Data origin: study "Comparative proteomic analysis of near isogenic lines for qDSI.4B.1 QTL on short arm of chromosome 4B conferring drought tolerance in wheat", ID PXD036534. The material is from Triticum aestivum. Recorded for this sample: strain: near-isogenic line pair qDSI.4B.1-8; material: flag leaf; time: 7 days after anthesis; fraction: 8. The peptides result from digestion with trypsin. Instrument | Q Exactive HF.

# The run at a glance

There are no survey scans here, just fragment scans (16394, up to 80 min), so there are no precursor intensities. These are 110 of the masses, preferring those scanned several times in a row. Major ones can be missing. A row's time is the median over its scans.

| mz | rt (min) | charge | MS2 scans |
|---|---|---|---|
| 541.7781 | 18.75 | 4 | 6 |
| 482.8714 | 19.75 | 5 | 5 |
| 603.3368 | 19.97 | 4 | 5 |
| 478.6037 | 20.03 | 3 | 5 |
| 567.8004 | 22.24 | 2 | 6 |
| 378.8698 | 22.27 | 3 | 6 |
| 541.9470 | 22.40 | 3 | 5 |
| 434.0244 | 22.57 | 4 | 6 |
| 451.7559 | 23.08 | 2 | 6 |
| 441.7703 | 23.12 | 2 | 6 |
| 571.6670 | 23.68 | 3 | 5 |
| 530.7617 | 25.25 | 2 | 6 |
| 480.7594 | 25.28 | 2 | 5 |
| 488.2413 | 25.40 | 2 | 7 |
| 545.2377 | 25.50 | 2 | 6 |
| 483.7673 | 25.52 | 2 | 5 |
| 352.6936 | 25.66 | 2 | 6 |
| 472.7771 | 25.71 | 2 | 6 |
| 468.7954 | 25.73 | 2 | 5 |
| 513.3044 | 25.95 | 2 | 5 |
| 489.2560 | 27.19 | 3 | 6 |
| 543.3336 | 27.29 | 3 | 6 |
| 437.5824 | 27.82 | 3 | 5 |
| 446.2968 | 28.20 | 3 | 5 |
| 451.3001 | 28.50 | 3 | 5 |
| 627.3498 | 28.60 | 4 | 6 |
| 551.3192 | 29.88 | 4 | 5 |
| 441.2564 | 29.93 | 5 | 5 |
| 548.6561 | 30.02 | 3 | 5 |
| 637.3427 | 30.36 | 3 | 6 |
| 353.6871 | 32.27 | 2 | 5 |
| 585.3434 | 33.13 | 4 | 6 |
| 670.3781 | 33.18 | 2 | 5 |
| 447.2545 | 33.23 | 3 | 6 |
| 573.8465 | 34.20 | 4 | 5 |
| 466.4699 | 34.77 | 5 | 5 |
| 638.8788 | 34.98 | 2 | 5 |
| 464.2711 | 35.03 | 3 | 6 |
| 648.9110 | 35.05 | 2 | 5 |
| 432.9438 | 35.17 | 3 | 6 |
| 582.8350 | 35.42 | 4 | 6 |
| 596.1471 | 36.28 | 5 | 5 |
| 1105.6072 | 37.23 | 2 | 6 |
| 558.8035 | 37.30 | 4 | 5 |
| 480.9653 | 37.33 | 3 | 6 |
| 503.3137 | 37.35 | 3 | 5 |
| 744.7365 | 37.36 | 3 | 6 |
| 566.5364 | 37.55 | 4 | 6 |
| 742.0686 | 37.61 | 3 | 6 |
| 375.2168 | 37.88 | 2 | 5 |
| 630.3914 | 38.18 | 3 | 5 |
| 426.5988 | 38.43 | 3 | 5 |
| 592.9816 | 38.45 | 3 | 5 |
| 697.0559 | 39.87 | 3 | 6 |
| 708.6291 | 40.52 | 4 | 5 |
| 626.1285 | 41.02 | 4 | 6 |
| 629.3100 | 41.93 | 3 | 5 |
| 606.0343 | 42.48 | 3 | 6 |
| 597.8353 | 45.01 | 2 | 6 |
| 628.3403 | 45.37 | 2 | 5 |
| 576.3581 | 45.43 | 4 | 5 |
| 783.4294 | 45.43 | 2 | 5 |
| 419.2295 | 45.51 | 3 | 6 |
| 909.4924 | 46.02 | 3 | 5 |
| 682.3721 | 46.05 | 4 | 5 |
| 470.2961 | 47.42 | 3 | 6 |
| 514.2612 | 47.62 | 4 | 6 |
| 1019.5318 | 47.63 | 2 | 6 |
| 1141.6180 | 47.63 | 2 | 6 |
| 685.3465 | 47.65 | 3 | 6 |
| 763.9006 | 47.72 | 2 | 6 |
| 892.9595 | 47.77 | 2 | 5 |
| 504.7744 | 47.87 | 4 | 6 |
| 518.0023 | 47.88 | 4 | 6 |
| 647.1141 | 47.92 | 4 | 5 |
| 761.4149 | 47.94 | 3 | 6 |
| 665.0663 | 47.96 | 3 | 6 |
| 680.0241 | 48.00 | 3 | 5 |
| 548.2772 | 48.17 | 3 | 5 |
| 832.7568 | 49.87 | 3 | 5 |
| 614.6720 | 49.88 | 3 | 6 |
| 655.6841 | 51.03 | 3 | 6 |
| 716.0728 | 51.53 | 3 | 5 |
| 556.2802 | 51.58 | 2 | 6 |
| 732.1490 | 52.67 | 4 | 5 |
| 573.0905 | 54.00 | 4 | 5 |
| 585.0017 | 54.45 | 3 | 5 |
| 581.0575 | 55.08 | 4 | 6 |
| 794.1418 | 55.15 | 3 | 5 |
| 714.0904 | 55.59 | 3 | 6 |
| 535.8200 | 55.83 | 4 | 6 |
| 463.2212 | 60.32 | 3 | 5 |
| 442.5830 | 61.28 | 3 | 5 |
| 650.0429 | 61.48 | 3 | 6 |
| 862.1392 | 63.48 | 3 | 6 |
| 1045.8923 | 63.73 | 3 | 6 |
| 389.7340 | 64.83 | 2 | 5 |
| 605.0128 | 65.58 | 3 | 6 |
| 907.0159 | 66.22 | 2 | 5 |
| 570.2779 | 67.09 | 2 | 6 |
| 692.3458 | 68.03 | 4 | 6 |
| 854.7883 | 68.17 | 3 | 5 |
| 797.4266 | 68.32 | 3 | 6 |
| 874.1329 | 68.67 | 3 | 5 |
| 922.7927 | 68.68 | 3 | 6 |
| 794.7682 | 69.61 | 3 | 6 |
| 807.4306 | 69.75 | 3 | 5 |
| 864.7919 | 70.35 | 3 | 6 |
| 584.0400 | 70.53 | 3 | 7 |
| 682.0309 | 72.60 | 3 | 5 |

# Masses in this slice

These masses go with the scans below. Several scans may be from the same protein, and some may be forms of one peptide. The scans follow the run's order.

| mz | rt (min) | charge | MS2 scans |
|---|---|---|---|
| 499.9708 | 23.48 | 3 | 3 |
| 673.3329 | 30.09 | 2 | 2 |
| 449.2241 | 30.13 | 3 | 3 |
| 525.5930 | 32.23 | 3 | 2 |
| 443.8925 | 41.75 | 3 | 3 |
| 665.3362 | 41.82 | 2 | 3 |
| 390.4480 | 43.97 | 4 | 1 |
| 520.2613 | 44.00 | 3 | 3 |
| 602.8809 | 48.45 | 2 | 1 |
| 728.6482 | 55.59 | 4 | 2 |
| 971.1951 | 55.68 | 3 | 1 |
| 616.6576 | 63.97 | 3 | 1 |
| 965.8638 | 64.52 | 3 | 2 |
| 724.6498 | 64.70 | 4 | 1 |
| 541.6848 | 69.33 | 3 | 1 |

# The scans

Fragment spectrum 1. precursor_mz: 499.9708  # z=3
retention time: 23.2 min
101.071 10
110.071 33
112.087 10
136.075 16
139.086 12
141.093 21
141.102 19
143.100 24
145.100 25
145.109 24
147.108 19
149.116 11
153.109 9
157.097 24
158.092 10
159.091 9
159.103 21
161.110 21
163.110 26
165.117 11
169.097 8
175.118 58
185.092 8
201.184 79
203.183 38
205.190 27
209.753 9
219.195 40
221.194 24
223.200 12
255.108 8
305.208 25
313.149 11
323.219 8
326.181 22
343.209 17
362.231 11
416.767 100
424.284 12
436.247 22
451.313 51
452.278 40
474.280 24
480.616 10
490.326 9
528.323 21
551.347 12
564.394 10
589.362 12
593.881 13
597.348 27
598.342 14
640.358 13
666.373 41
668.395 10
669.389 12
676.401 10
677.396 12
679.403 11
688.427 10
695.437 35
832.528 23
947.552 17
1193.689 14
Sequences that fit: {"[iTRAQ8plex]-FVN[Deamidated]GK[iTRAQ8plex]PAR": 0.98}
Interpreted peaks: {"y5^2+": 416.767, "y1": 175.118, "b3": 666.373, "b1": 452.278, "y6^2+": 474.280, "y5": 832.528, "y3-NH3": 326.181, "y6": 947.552, "y3": 343.209, "b2": 551.347, "a1": 424.284, "imm. R-NH3": 112.087, "y1-NH3": 158.092}

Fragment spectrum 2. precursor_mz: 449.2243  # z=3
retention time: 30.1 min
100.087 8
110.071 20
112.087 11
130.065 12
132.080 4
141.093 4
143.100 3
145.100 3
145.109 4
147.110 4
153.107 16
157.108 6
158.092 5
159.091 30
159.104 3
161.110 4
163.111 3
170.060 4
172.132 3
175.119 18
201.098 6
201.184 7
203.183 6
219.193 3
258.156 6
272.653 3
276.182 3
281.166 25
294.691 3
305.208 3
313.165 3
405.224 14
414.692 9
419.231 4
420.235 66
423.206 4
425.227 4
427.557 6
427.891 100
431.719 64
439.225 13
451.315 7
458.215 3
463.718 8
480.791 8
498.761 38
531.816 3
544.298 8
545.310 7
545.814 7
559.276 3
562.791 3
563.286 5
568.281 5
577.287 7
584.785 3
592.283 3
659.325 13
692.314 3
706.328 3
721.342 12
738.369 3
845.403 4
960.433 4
Sequences that fit: {"[iTRAQ8plex]-DWDRFM[Oxidation]R": 0.95}
Interpreted peaks: {"precursor-CH4SO^3+": 427.891, "b1": 420.235, "y6-CH4SO^2+": 431.719, "imm. W": 159.091, "y4-CH4SO^2+": 281.166, "y1": 175.119, "y3-CH4SO": 405.224, "b4^2+": 439.225, "b3": 721.342, "imm. R-NH3": 112.087, "y6^2+": 463.718, "y1-H2O": 157.108, "y2-CH4SO": 258.156, "y1-NH3": 158.092, "y4^2+": 313.165, "int WDR": 458.215}

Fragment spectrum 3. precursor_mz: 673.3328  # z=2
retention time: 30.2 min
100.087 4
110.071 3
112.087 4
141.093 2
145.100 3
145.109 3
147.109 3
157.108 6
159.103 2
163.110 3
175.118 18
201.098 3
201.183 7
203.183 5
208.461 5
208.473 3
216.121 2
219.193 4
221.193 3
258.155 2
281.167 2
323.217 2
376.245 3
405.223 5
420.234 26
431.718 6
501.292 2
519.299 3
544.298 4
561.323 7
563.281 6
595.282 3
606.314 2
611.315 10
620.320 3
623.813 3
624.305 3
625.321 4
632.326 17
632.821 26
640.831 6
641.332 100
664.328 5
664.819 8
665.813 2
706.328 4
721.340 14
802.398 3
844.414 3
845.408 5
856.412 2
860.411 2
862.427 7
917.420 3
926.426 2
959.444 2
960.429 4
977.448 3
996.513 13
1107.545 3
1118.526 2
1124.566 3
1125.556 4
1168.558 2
Same neutral mass as scan 2, at another charge and at about the same time. Shared peaks include scan 2's b1, b3 and y1.
Sequences that fit: {"[iTRAQ8plex]-DWDRFM[Oxidation]R": 0.90}
Interpreted peaks: {"precursor-CH4SO^2+": 641.332, "b1": 420.234, "y1": 175.118, "b3": 721.340, "precursor-NH3^2+": 664.819, "y4-CH4SO": 561.323, "y6-CH4SO": 862.427, "y1-H2O": 157.108, "y3-CH4SO": 405.223, "precursor-H2O^2+": 664.328, "imm. R-NH3": 112.087, "y4": 625.321, "b6-CH4SO": 1107.545, "y6": 926.426, "y2-CH4SO": 258.155, "b2": 606.314, "b4-NH3": 860.411}

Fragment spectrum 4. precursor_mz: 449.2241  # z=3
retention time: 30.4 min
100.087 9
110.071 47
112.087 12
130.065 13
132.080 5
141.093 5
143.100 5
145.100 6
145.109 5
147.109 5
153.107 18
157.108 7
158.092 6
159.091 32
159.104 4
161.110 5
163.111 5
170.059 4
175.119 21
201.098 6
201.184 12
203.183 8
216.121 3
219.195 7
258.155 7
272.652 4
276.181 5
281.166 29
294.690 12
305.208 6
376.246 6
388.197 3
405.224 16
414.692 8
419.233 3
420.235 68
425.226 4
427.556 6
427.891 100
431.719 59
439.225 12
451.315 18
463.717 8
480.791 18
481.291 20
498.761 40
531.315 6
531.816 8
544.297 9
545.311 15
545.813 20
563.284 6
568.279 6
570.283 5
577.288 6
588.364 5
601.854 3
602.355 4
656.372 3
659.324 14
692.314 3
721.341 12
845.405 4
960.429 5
The same neutral mass as scan 3, in a different charge state and at about the same time. Shared peaks include that scan's b1, b3 and y1.
Sequences that fit: {"[iTRAQ8plex]-DWDRFM[Oxidation]R": 0.95}
Interpreted peaks: {"precursor-CH4SO^3+": 427.891, "b1": 420.235, "y6-CH4SO^2+": 431.719, "imm. W": 159.091, "y1": 175.119, "y3-CH4SO": 405.224, "b3": 721.341, "b4^2+": 439.225, "imm. R-NH3": 112.087, "y6^2+": 463.717, "y2-CH4SO": 258.155, "y1-H2O": 157.108, "y1-NH3": 158.092, "tag ion": 305.208}

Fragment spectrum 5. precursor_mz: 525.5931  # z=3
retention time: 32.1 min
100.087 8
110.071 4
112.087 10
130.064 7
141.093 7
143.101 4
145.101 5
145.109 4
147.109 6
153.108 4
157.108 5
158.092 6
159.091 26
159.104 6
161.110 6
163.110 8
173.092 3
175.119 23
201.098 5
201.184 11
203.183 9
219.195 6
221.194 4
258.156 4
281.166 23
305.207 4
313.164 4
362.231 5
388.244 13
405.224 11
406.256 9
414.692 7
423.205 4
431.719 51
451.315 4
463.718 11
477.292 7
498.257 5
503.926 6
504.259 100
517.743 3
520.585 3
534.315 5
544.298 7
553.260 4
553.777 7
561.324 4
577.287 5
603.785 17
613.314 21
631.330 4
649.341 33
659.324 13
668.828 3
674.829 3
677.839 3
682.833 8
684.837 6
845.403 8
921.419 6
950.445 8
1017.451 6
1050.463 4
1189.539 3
Relative to scan 2, the neutral mass is about 229.11 Da heavier. Recurring here: scan 2's y1, y4^2+ and y6^2+. Moved by the same mass, divided by the ion's charge: scan 2's b1 to 649.341 (b4 here), b3 to 950.445 (b6 here), b4^2+ to 553.777 (b7^2+ here).
Sequences that fit: {"[iTRAQ8plex]-TAGDWDRFM[Oxidation]R": 0.99}
Interpreted peaks: {"precursor-CH4SO^3+": 504.259, "y6-CH4SO^2+": 431.719, "b4": 649.341, "imm. W": 159.091, "y4-CH4SO^2+": 281.166, "y1": 175.119, "y6^2+": 463.718, "y3-CH4SO": 405.224, "imm. R-NH3": 112.087, "b1": 406.256, "b6": 950.445, "b7^2+": 553.777, "b2": 477.292, "y1-NH3": 158.092, "b3": 534.315, "y1-H2O": 157.108, "y4^2+": 313.164, "y2-CH4SO": 258.156, "y4-CH4SO": 561.324, "b4-H2O": 631.330}

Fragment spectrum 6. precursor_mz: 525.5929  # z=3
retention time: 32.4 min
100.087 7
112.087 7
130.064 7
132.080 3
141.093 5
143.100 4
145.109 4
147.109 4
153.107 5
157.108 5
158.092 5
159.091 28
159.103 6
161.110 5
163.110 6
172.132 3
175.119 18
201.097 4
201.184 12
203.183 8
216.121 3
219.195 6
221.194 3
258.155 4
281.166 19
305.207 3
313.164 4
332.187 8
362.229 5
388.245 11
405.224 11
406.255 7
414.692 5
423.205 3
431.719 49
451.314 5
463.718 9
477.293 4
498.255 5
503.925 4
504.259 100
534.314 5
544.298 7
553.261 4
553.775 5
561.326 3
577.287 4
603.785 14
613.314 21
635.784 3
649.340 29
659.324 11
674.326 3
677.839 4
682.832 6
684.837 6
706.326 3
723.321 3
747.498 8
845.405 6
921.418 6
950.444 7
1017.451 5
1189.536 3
Same precursor as scan 5 and at about the same time. Shared peaks include scan 5's b2, b3, b4, b6, b7^2+, y1, y4^2+ and y6^2+.
Sequences that fit: {"[iTRAQ8plex]-TAGDWDRFM[Oxidation]R": 0.99}
Interpreted peaks: {"precursor-CH4SO^3+": 504.259, "y6-CH4SO^2+": 431.719, "b4": 649.340, "imm. W": 159.091, "y4-CH4SO^2+": 281.166, "y1": 175.119, "y3-CH4SO": 405.224, "y6^2+": 463.718, "b1": 406.255, "imm. R-NH3": 112.087, "b6": 950.444, "b3": 534.314, "y1-H2O": 157.108, "y1-NH3": 158.092, "b7^2+": 553.775, "b2": 477.293, "y4^2+": 313.164, "y2-CH4SO": 258.155, "y5-NH3": 723.321, "tag ion": 305.207}

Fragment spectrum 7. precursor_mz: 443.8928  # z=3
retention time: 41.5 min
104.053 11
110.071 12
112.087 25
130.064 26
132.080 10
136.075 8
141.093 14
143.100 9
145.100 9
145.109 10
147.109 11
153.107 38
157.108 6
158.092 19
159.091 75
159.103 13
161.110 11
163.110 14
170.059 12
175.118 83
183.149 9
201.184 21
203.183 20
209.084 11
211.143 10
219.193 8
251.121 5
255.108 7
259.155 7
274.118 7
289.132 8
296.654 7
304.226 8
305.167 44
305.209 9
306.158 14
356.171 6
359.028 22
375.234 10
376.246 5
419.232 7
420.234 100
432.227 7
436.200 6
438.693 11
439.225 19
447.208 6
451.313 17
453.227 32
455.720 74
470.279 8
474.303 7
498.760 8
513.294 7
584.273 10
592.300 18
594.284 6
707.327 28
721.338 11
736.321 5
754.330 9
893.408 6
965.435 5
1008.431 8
Compared with scan 4, the neutral mass is about 15.99 Da lighter. Shared peaks include that scan's b1, b3, b4^2+ and y1. Moved by the same mass, divided by the ion's charge: scan 4's y6^2+ to 455.720.
Sequences that fit: {"[iTRAQ8plex]-DWDRFMR": 0.99}
Interpreted peaks: {"b1": 420.234, "y1": 175.118, "imm. W": 159.091, "y6^2+": 455.720, "y4^2+": 305.167, "y3": 453.227, "y5-NH3": 707.327, "imm. R-NH3": 112.087, "b4^2+": 439.225, "y1-NH3": 158.092, "y4-NH3": 592.300, "y2": 306.158, "b3": 721.338, "imm. M": 104.053, "tag ion": 305.209, "y2-NH3": 289.132, "y4-NH3^2+": 296.654, "y1-H2O": 157.108, "y6-NH3": 893.408, "y3-NH3": 436.200, "y6-NH3^2+": 447.208}

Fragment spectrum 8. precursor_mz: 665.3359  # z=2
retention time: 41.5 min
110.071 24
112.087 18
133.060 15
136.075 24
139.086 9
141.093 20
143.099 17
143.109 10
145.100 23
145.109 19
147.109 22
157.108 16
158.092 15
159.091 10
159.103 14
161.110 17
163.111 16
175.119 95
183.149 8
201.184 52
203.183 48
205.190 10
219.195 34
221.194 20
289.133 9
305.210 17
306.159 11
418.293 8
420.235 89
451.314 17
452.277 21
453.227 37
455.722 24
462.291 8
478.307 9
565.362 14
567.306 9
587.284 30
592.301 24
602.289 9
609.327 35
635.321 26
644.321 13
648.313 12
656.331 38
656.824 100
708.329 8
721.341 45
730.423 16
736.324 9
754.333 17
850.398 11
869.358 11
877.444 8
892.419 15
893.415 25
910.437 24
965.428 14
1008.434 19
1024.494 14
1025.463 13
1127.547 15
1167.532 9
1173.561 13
Same neutral mass as scan 7, in a different charge state and at about the same time. The peaks in common include that scan's b1, b3, y1, y2, y3 and y6^2+.
Sequences that fit: {"[iTRAQ8plex]-DWDRFMR": 0.98}
Interpreted peaks: {"precursor-NH3^2+": 656.824, "y1": 175.119, "b1": 420.235, "b3": 721.341, "precursor-H2O^2+": 656.331, "y3": 453.227, "y4": 609.327, "y6-NH3": 893.415, "y6^2+": 455.722, "y6": 910.437, "y4-NH3": 592.301, "imm. R-NH3": 112.087, "tag ion": 305.210, "y1-H2O": 157.108, "y6-H2O": 892.419, "y1-NH3": 158.092, "y2": 306.159, "imm. W": 159.091, "y2-NH3": 289.133, "b4": 877.444}

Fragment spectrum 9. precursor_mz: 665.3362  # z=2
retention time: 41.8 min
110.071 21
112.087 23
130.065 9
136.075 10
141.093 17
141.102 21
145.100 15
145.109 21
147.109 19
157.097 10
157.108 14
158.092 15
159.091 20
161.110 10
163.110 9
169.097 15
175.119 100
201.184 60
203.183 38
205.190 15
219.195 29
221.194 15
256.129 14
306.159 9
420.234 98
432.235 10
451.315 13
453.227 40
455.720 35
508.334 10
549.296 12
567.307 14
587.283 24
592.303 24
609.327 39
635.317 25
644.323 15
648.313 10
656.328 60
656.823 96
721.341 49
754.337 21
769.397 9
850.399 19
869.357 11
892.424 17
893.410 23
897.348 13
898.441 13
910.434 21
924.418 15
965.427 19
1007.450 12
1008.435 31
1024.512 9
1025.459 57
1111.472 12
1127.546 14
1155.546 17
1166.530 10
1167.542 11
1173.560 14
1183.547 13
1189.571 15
Same precursor as scan 8 and at about the same time. Recurring here: scan 8's b1, b3, y1, y2, y3, y4, y6 and y6^2+.
Sequences that fit: {"[iTRAQ8plex]-DWDRFMR": 0.98}
Interpreted peaks: {"y1": 175.119, "b1": 420.234, "precursor-NH3^2+": 656.823, "precursor-H2O^2+": 656.328, "b3": 721.341, "y3": 453.227, "y4": 609.327, "y6^2+": 455.720, "y4-NH3": 592.303, "y6-NH3": 893.410, "imm. R-NH3": 112.087, "y6": 910.434, "imm. W": 159.091, "y6-H2O": 892.424, "b6": 1155.546, "y1-NH3": 158.092, "y1-H2O": 157.108, "b5": 1024.512, "y2": 306.159}

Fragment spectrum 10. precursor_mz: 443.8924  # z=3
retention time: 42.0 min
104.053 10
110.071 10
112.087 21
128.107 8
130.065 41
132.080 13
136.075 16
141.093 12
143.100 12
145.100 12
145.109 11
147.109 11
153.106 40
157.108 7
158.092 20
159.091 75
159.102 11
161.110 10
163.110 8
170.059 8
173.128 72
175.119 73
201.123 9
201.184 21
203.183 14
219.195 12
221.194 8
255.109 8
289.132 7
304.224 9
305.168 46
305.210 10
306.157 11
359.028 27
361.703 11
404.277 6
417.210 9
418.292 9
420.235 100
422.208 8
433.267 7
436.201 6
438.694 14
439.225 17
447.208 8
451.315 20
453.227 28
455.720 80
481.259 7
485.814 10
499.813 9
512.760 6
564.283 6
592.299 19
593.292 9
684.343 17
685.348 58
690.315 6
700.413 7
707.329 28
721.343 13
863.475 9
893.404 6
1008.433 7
Same precursor as scan 7. The peaks in common include scan 7's b1, b3, b4^2+, y1, y2, y3, y4^2+ and y6^2+.
Sequences that fit: {"[iTRAQ8plex]-DWDRFMR": 0.99}
Interpreted peaks: {"b1": 420.235, "y6^2+": 455.720, "imm. W": 159.091, "y1": 175.119, "y4^2+": 305.168, "y5-NH3": 707.329, "y3": 453.227, "imm. R-NH3": 112.087, "y1-NH3": 158.092, "y4-NH3": 592.299, "b4^2+": 439.225, "b3": 721.343, "y2": 306.157, "imm. M": 104.053, "tag ion": 305.210, "y6-NH3^2+": 447.208, "y2-NH3": 289.132, "y1-H2O": 157.108, "y6-NH3": 893.404, "y3-NH3": 436.201, "b5^2+": 512.760}

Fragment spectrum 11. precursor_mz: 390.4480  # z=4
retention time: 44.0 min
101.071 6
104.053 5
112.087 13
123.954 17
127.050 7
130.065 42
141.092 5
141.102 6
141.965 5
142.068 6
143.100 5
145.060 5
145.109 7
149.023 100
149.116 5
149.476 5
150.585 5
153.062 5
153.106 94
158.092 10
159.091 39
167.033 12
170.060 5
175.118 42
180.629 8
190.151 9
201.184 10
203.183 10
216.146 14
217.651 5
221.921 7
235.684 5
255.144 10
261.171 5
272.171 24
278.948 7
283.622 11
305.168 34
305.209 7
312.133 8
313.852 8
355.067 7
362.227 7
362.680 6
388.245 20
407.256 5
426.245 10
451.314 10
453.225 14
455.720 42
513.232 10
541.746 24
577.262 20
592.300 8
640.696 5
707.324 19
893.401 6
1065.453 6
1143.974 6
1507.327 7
Relative to scan 6, this peptide measures about 15.99 Da lighter. The peaks in common include that scan's y1. Shifted by that mass, divided by the ion's charge: that scan's y4^2+ to 305.168, y6^2+ to 455.720.
Sequences that fit: {"[iTRAQ8plex]-TAGDWDRFMR": 0.99}
Interpreted peaks: {"y6^2+": 455.720, "y1": 175.118, "imm. W": 159.091, "y4^2+": 305.168, "y8^2+": 541.746, "y9^2+": 577.262, "y5-NH3": 707.324, "y3": 453.225, "imm. R-NH3": 112.087, "y1-NH3": 158.092, "y7^2+": 513.232, "y4-NH3": 592.300, "tag ion": 305.209, "y6-NH3": 893.401, "y8-NH3": 1065.453, "y5^2+": 362.680, "imm. M": 104.053}

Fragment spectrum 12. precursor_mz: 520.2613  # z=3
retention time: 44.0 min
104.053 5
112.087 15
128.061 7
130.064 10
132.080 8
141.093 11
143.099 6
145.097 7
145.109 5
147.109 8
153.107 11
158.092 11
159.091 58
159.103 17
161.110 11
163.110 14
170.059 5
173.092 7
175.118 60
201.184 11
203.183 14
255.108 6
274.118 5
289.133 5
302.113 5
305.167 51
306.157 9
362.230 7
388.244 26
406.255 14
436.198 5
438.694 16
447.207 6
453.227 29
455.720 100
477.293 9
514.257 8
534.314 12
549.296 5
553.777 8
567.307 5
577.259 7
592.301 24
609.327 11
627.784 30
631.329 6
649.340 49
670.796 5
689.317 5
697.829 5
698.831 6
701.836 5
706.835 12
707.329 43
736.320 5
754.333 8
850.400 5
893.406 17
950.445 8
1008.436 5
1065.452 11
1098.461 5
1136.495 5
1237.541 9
The same neutral mass as scan 11, at another charge and at about the same time. Recurring here: scan 11's y1, y3, y4^2+, y6^2+ and y9^2+.
Sequences that fit: {"[iTRAQ8plex]-TAGDWDRFMR": 0.99}
Interpreted peaks: {"y6^2+": 455.720, "y1": 175.118, "imm. W": 159.091, "y4^2+": 305.167, "b4": 649.340, "y5-NH3": 707.329, "y3": 453.227, "y4-NH3": 592.301, "y6-NH3": 893.406, "imm. R-NH3": 112.087, "b1": 406.255, "b3": 534.314, "y8-NH3": 1065.452, "y1-NH3": 158.092, "y4": 609.327, "b2": 477.293, "y2": 306.157, "b7^2+": 553.777, "b6": 950.445, "precursor-H2O^3+": 514.257, "y9^2+": 577.259, "y6-NH3^2+": 447.207, "b4-H2O": 631.329, "y7-NH3": 1008.436, "y9-NH3": 1136.495, "int DW": 302.113, "imm. M": 104.053, "y2-NH3": 289.133, "y3-NH3": 436.198, "int DW-CO": 274.118}

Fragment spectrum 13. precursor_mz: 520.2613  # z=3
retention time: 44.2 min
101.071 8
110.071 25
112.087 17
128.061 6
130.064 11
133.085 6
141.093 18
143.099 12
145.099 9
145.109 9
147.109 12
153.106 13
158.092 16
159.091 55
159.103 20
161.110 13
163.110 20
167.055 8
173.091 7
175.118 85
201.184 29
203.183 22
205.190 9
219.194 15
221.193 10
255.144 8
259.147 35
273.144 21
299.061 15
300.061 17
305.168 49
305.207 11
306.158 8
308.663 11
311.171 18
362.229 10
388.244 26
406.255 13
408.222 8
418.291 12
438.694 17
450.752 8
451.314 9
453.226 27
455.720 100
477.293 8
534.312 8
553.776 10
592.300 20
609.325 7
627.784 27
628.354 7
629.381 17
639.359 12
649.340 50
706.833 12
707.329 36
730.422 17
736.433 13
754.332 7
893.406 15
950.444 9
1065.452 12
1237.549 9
The same precursor as scan 12 and at about the same time. Shared peaks include scan 12's b6, b7^2+, y1, y2, y3, y4, y4^2+ and y6^2+.
Sequences that fit: {"[iTRAQ8plex]-TAGDWDRFMR": 0.99}
Interpreted peaks: {"y6^2+": 455.720, "y1": 175.118, "imm. W": 159.091, "b4": 649.340, "y4^2+": 305.168, "y5-NH3": 707.329, "y3": 453.226, "y4-NH3": 592.300, "imm. R-NH3": 112.087, "y1-NH3": 158.092, "y6-NH3": 893.406, "b1": 406.255, "y8-NH3": 1065.452, "b7^2+": 553.776, "b6": 950.444, "y2": 306.158, "b3": 534.312, "b2": 477.293, "y4": 609.325}

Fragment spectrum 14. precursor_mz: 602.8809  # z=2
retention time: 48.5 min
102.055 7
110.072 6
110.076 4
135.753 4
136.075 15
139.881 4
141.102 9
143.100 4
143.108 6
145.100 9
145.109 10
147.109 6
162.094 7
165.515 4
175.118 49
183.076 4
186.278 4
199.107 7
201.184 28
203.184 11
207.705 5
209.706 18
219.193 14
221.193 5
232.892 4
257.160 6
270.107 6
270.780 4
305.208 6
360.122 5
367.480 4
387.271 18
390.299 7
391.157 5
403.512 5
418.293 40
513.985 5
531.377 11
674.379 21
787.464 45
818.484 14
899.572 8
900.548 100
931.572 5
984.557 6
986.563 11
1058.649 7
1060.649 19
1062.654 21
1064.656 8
Sequences that fit: {"[iTRAQ8plex]-LIASEIVR": 0.55}
Interpreted peaks: {"y1": 175.118, "y7": 787.464, "b1": 418.293, "y6": 674.379, "y3": 387.271, "b5": 818.484, "b2": 531.377, "a1": 390.299, "imm. E": 102.055, "y2-NH3": 257.160, "b6": 931.572}

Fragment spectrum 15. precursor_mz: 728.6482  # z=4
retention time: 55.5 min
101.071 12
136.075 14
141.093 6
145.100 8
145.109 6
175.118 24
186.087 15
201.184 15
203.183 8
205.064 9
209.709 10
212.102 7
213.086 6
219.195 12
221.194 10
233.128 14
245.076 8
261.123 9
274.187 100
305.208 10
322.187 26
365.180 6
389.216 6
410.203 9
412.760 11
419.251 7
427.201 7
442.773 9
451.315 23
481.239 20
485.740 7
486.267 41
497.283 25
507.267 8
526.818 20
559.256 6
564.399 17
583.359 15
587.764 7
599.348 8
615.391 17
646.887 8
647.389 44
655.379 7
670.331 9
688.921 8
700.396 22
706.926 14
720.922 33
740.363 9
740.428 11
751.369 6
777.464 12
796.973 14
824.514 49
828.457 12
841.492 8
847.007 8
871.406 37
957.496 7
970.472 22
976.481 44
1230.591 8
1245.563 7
Sequences that fit: {"[iTRAQ8plex]-M[Oxidation]K[iTRAQ8plex]PAIQFIQGTDEQTIPDVR": 0.99}
Interpreted peaks: {"y2": 274.187, "b6^2+": 647.389, "y4": 486.267, "b7^2+": 720.922, "y1": 175.118, "y6": 700.396, "b4^2+": 526.818, "b5^2+": 583.359, "b8^2+": 777.464, "imm. Q": 101.071, "y7": 828.457, "b2^2+": 442.773, "y5": 599.348, "b9^2+": 841.492, "y11": 1230.591, "y8": 957.496, "y3": 389.216}

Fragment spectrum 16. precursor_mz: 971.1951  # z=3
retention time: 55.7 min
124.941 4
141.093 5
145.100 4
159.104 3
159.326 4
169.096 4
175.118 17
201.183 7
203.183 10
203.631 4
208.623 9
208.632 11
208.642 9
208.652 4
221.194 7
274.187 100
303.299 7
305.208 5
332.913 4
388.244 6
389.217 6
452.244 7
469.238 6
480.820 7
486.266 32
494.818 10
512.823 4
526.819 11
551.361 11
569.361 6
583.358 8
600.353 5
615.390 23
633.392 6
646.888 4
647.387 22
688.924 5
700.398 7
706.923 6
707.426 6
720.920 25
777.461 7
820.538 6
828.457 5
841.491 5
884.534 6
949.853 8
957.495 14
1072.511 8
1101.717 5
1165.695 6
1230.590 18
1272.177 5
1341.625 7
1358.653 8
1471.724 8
The same neutral mass as scan 15, in a different charge state and at about the same time. Shared peaks include scan 15's y1, y2, y3, y4, y6, y7, y8 and y11.
Sequences that fit: {"[iTRAQ8plex]-M[Oxidation]K[iTRAQ8plex]PAIQFIQGTDEQTIPDVR": 0.99}
Interpreted peaks: {"y2": 274.187, "y4": 486.266, "b7^2+": 720.920, "b6^2+": 647.387, "y11": 1230.590, "y1": 175.118, "y8": 957.495, "b4^2+": 526.819, "y13": 1471.724, "precursor-CH4SO^3+": 949.853, "y12": 1358.653, "y9": 1072.511, "b5^2+": 583.358, "b8^2+": 777.461, "y6": 700.398, "b1": 452.244, "y12-NH3": 1341.625, "b5": 1165.695, "b2": 884.534, "y3": 389.217, "y4-NH3": 469.238, "b9^2+": 841.491, "y7": 828.457, "b5-CH4SO": 1101.717, "tag ion": 305.208, "int PA": 169.096}

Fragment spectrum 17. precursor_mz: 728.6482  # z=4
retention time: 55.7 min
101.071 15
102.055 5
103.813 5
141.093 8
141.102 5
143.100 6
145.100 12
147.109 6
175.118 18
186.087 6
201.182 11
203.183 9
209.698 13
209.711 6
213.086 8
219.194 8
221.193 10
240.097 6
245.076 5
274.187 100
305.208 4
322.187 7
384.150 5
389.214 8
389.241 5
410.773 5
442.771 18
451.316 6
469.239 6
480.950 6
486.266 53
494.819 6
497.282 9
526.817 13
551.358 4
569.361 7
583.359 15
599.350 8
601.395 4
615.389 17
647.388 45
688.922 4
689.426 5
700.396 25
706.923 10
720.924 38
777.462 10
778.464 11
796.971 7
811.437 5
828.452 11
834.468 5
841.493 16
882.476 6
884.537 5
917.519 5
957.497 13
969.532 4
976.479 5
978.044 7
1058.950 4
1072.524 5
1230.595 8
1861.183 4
The same precursor as scan 15 and at about the same time. Shared peaks include that scan's y2, y3, y4, y5, y6, y7, y8 and y11.
Sequences that fit: {"[iTRAQ8plex]-M[Oxidation]K[iTRAQ8plex]PAIQFIQGTDEQTIPDVR": 0.99}
Interpreted peaks: {"y2": 274.187, "y4": 486.266, "b6^2+": 647.388, "b7^2+": 720.924, "y6": 700.396, "b2^2+": 442.771, "y1": 175.118, "b9^2+": 841.493, "imm. Q": 101.071, "b5^2+": 583.359, "b4^2+": 526.817, "y8": 957.497, "y7": 828.452, "b8^2+": 777.462, "int PD": 213.086, "y11": 1230.595, "y5": 599.350, "y3": 389.214, "b12^2+": 978.044, "y4-NH3": 469.239, "int QG": 186.087, "b2": 884.537, "y7-NH3": 811.437, "y9": 1072.524, "int DE": 245.076, "imm. E": 102.055, "int K[iTRAQ8plex]PA": 601.395, "b12-NH3^2+": 969.532}

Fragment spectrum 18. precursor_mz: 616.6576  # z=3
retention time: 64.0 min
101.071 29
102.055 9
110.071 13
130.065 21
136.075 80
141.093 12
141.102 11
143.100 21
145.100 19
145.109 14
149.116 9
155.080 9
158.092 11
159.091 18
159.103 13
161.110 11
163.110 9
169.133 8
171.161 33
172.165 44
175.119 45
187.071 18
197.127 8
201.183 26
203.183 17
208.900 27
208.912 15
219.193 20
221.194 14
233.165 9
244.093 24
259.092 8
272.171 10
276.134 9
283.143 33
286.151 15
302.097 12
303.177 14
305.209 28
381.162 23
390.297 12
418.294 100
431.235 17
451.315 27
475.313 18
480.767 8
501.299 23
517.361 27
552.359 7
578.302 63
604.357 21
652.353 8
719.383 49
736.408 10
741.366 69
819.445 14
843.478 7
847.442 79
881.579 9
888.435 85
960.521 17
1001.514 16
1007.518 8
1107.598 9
Sequences that fit: {"[iTRAQ8plex]-IGEDQLFYFQQR": 0.99}
Interpreted peaks: {"b1": 418.294, "y6": 888.435, "imm. Y": 136.075, "b5": 847.442, "y5": 741.366, "y4": 578.302, "b4": 719.383, "y1": 175.119, "imm. Q": 101.071, "tag ion": 305.209, "int DQ": 244.093, "b3": 604.357, "b2": 475.313, "int GE": 187.071, "y3": 431.235, "b6": 960.521, "y7": 1001.514, "y2-NH3": 286.151, "y2": 303.177, "a5": 819.445, "a1": 390.297, "int GED": 302.097, "y1-NH3": 158.092, "imm. E": 102.055, "b7": 1107.598, "int FQ": 276.134}

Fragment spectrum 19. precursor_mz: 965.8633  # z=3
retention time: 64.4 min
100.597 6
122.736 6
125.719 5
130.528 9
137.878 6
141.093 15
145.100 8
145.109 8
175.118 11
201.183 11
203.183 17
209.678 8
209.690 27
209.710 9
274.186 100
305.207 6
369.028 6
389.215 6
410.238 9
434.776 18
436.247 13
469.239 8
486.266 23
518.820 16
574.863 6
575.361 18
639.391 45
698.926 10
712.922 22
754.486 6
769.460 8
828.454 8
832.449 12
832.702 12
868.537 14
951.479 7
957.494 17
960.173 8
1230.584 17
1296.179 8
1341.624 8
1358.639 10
Relative to scan 16, the neutral mass is about 16.00 Da lighter. Recurring here: scan 16's y1, y2, y3, y4, y7, y8, y11 and y12. Moved by the same mass, divided by the ion's charge: scan 16's b1 to 436.247, b2 to 868.537, b4^2+ to 518.820, b5^2+ to 575.361, b6^2+ to 639.391.
Sequences that fit: {"[iTRAQ8plex]-MK[iTRAQ8plex]PAIQFIQGTDEQTIPDVR": 0.99}
Interpreted peaks: {"y2": 274.186, "b6^2+": 639.391, "y4": 486.266, "b7^2+": 712.922, "b2^2+": 434.776, "b5^2+": 575.361, "y11": 1230.584, "y8": 957.494, "b4^2+": 518.820, "b2": 868.537, "b1": 436.247, "y1": 175.118, "y12": 1358.639, "int PAIQ": 410.238, "b8^2+": 769.460, "y12-NH3": 1341.624, "y4-NH3": 469.239, "y7": 828.454, "precursor-NH3^3+": 960.173, "y3": 389.215}

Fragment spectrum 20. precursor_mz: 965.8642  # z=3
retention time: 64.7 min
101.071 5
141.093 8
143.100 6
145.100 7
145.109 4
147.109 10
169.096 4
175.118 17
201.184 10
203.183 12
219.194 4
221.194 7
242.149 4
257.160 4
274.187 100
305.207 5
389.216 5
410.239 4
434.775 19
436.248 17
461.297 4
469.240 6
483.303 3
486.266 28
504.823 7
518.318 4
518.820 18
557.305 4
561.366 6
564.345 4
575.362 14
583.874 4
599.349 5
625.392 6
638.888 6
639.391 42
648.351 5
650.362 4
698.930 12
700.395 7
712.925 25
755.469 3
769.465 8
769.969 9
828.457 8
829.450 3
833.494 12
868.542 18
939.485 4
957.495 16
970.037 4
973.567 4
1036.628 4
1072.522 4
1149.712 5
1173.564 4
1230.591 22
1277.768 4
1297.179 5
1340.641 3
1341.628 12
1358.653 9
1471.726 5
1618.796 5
Same precursor as scan 19 and at about the same time. Recurring here: scan 19's y1, y2, y3, y4, y7, y8, y11 and y12.
Sequences that fit: {"[iTRAQ8plex]-MK[iTRAQ8plex]PAIQFIQGTDEQTIPDVR": 0.99}
Interpreted peaks: {"y2": 274.187, "b6^2+": 639.391, "y4": 486.266, "b7^2+": 712.925, "y11": 1230.591, "b2^2+": 434.775, "b4^2+": 518.820, "b2": 868.542, "y1": 175.118, "b1": 436.248, "y8": 957.495, "b5^2+": 575.362, "y12-NH3": 1341.628, "b9^2+": 833.494, "y12": 1358.653, "b8^2+ 13C": 769.969, "b8^2+": 769.465, "y7": 828.457, "y6": 700.395, "y4-NH3": 469.240, "y14": 1618.796, "y13": 1471.726, "y5": 599.349, "tag ion": 305.207, "b5": 1149.712, "y3": 389.216, "imm. Q": 101.071, "int PAIQF": 557.305, "y9": 1072.522, "int PA": 169.096, "int PAIQ": 410.239, "b4": 1036.628, "y8-H2O": 939.485, "y2-NH3": 257.160, "b6": 1277.768, "y10": 1173.564, "b12^2+": 970.037, "int IQ": 242.149, "y12-H2O": 1340.641, "b3^2+": 483.303}

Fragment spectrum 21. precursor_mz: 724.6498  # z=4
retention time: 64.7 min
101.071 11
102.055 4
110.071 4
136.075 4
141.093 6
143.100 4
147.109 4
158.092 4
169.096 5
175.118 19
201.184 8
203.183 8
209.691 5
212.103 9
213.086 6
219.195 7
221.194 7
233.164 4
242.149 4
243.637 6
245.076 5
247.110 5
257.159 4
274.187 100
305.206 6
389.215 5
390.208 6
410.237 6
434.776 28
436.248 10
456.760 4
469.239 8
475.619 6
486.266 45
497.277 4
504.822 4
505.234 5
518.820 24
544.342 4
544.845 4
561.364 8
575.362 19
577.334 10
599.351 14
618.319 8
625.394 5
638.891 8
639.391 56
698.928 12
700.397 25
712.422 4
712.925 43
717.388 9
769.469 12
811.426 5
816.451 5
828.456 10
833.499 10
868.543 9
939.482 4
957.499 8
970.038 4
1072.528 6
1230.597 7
Same neutral mass as scan 20, in a different charge state and at about the same time. The peaks in common include that scan's y3, y4, y5, y6, y7, y8, y9 and y11.
Sequences that fit: {"[iTRAQ8plex]-MK[iTRAQ8plex]PAIQFIQGTDEQTIPDVR": 0.99}
Interpreted peaks: {"y2": 274.187, "b6^2+": 639.391, "y4": 486.266, "b7^2+": 712.925, "b2^2+": 434.776, "y6": 700.397, "b4^2+": 518.820, "b5^2+": 575.362, "y1": 175.118, "y5": 599.351, "b8^2+": 769.469, "imm. Q": 101.071, "y7": 828.456, "b1": 436.248, "b9^2+": 833.499, "b2": 868.543, "y4-NH3": 469.239, "y8": 957.499, "y11": 1230.597, "y4^2+": 243.637, "int PD": 213.086, "y9": 1072.528, "int PAIQ": 410.237, "int PA": 169.096, "y3": 389.215, "int DE": 245.076, "y7-NH3": 811.426, "y1-NH3": 158.092, "imm. E": 102.055, "y2-NH3": 257.159, "int IQ": 242.149, "b12^2+": 970.038, "y8-H2O": 939.482}

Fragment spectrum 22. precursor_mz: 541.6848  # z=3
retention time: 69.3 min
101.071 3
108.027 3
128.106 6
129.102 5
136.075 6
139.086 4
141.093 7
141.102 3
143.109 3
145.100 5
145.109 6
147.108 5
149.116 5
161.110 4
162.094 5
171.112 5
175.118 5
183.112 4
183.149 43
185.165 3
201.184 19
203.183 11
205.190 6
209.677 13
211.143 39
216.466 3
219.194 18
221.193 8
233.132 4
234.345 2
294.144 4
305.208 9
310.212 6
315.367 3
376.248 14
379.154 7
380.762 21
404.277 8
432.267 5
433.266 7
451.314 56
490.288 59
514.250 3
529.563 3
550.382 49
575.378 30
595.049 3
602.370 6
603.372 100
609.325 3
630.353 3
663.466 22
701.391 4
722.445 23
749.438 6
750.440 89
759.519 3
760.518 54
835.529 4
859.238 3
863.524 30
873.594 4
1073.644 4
Sequences that fit: {"[iTRAQ8plex]-AGGIFLPLVK[iTRAQ8plex]": 0.99}
Interpreted peaks: {"b4": 603.372, "b5": 750.440, "b3": 490.288, "y1": 451.314, "y4": 760.518, "y2": 550.382, "int LP-CO": 183.149, "int LP": 211.143, "b6": 863.524, "a4": 575.378, "a5": 722.445, "y3": 663.466, "y4^2+": 380.762, "b1": 376.248, "tag ion": 305.208, "b2": 433.266, "int PLV": 310.212, "int GI": 171.112, "a6": 835.529, "y5": 873.594}

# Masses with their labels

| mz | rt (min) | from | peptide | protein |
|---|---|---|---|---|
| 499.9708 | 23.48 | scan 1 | [iTRAQ8plex]-FVN[Deamidated]GK[iTRAQ8plex]PAR | Photosystem II reaction center Psb28 protein (A0A9R1F8X3) |
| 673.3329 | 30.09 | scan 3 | [iTRAQ8plex]-DWDRFM[Oxidation]R | Photosystem II reaction center Psb28 protein (A0A9R1F8X3) |
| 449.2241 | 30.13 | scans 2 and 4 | [iTRAQ8plex]-DWDRFM[Oxidation]R | Photosystem II reaction center Psb28 protein (A0A9R1F8X3) |
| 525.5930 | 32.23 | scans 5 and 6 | [iTRAQ8plex]-TAGDWDRFM[Oxidation]R | Photosystem II reaction center Psb28 protein (A0A9R1F8X3) |
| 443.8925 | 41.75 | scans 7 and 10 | [iTRAQ8plex]-DWDRFMR | Photosystem II reaction center Psb28 protein (A0A9R1F8X3) |
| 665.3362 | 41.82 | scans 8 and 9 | [iTRAQ8plex]-DWDRFMR | Photosystem II reaction center Psb28 protein (A0A9R1F8X3) |
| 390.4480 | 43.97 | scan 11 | [iTRAQ8plex]-TAGDWDRFMR | Photosystem II reaction center Psb28 protein (A0A9R1F8X3) |
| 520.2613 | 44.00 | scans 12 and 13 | [iTRAQ8plex]-TAGDWDRFMR | Photosystem II reaction center Psb28 protein (A0A9R1F8X3) |
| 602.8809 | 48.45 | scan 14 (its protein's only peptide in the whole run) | [iTRAQ8plex]-LIASEIVR (uncertain) | Peptidase M48 domain-containing protein (A0A9R1LLA4), if the peptide is right (rests on one peptide) |
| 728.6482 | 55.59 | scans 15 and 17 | [iTRAQ8plex]-M[Oxidation]K[iTRAQ8plex]PAIQFIQGTDEQTIPDVR | Photosystem II reaction center Psb28 protein (A0A9R1F8X3) |
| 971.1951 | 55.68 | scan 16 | [iTRAQ8plex]-M[Oxidation]K[iTRAQ8plex]PAIQFIQGTDEQTIPDVR | Photosystem II reaction center Psb28 protein (A0A9R1F8X3) |
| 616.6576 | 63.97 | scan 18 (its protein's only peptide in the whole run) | [iTRAQ8plex]-IGEDQLFYFQQR | Uncharacterized protein (A0A3B6EKU6) (rests on one peptide) |
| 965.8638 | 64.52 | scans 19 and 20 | [iTRAQ8plex]-MK[iTRAQ8plex]PAIQFIQGTDEQTIPDVR | Photosystem II reaction center Psb28 protein (A0A9R1F8X3) |
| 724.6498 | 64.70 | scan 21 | [iTRAQ8plex]-MK[iTRAQ8plex]PAIQFIQGTDEQTIPDVR | Photosystem II reaction center Psb28 protein (A0A9R1F8X3) |
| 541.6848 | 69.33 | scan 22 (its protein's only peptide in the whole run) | [iTRAQ8plex]-AGGIFLPLVK[iTRAQ8plex] | Uncharacterized protein (A0A3B6LIB8) (rests on one peptide) |

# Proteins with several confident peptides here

- Scans 1, 2, 3, 4, 5, 6, 7, 8, 9, 10, 11, 12, 13, 15, 16, 17, 19, 20 and 21: 4 peptides of Photosystem II reaction center Psb28 protein (CFC21_036900, A0A9R1F8X3). These scans cover residues 97-116, 168-175 and 184-193 of its 209 residues.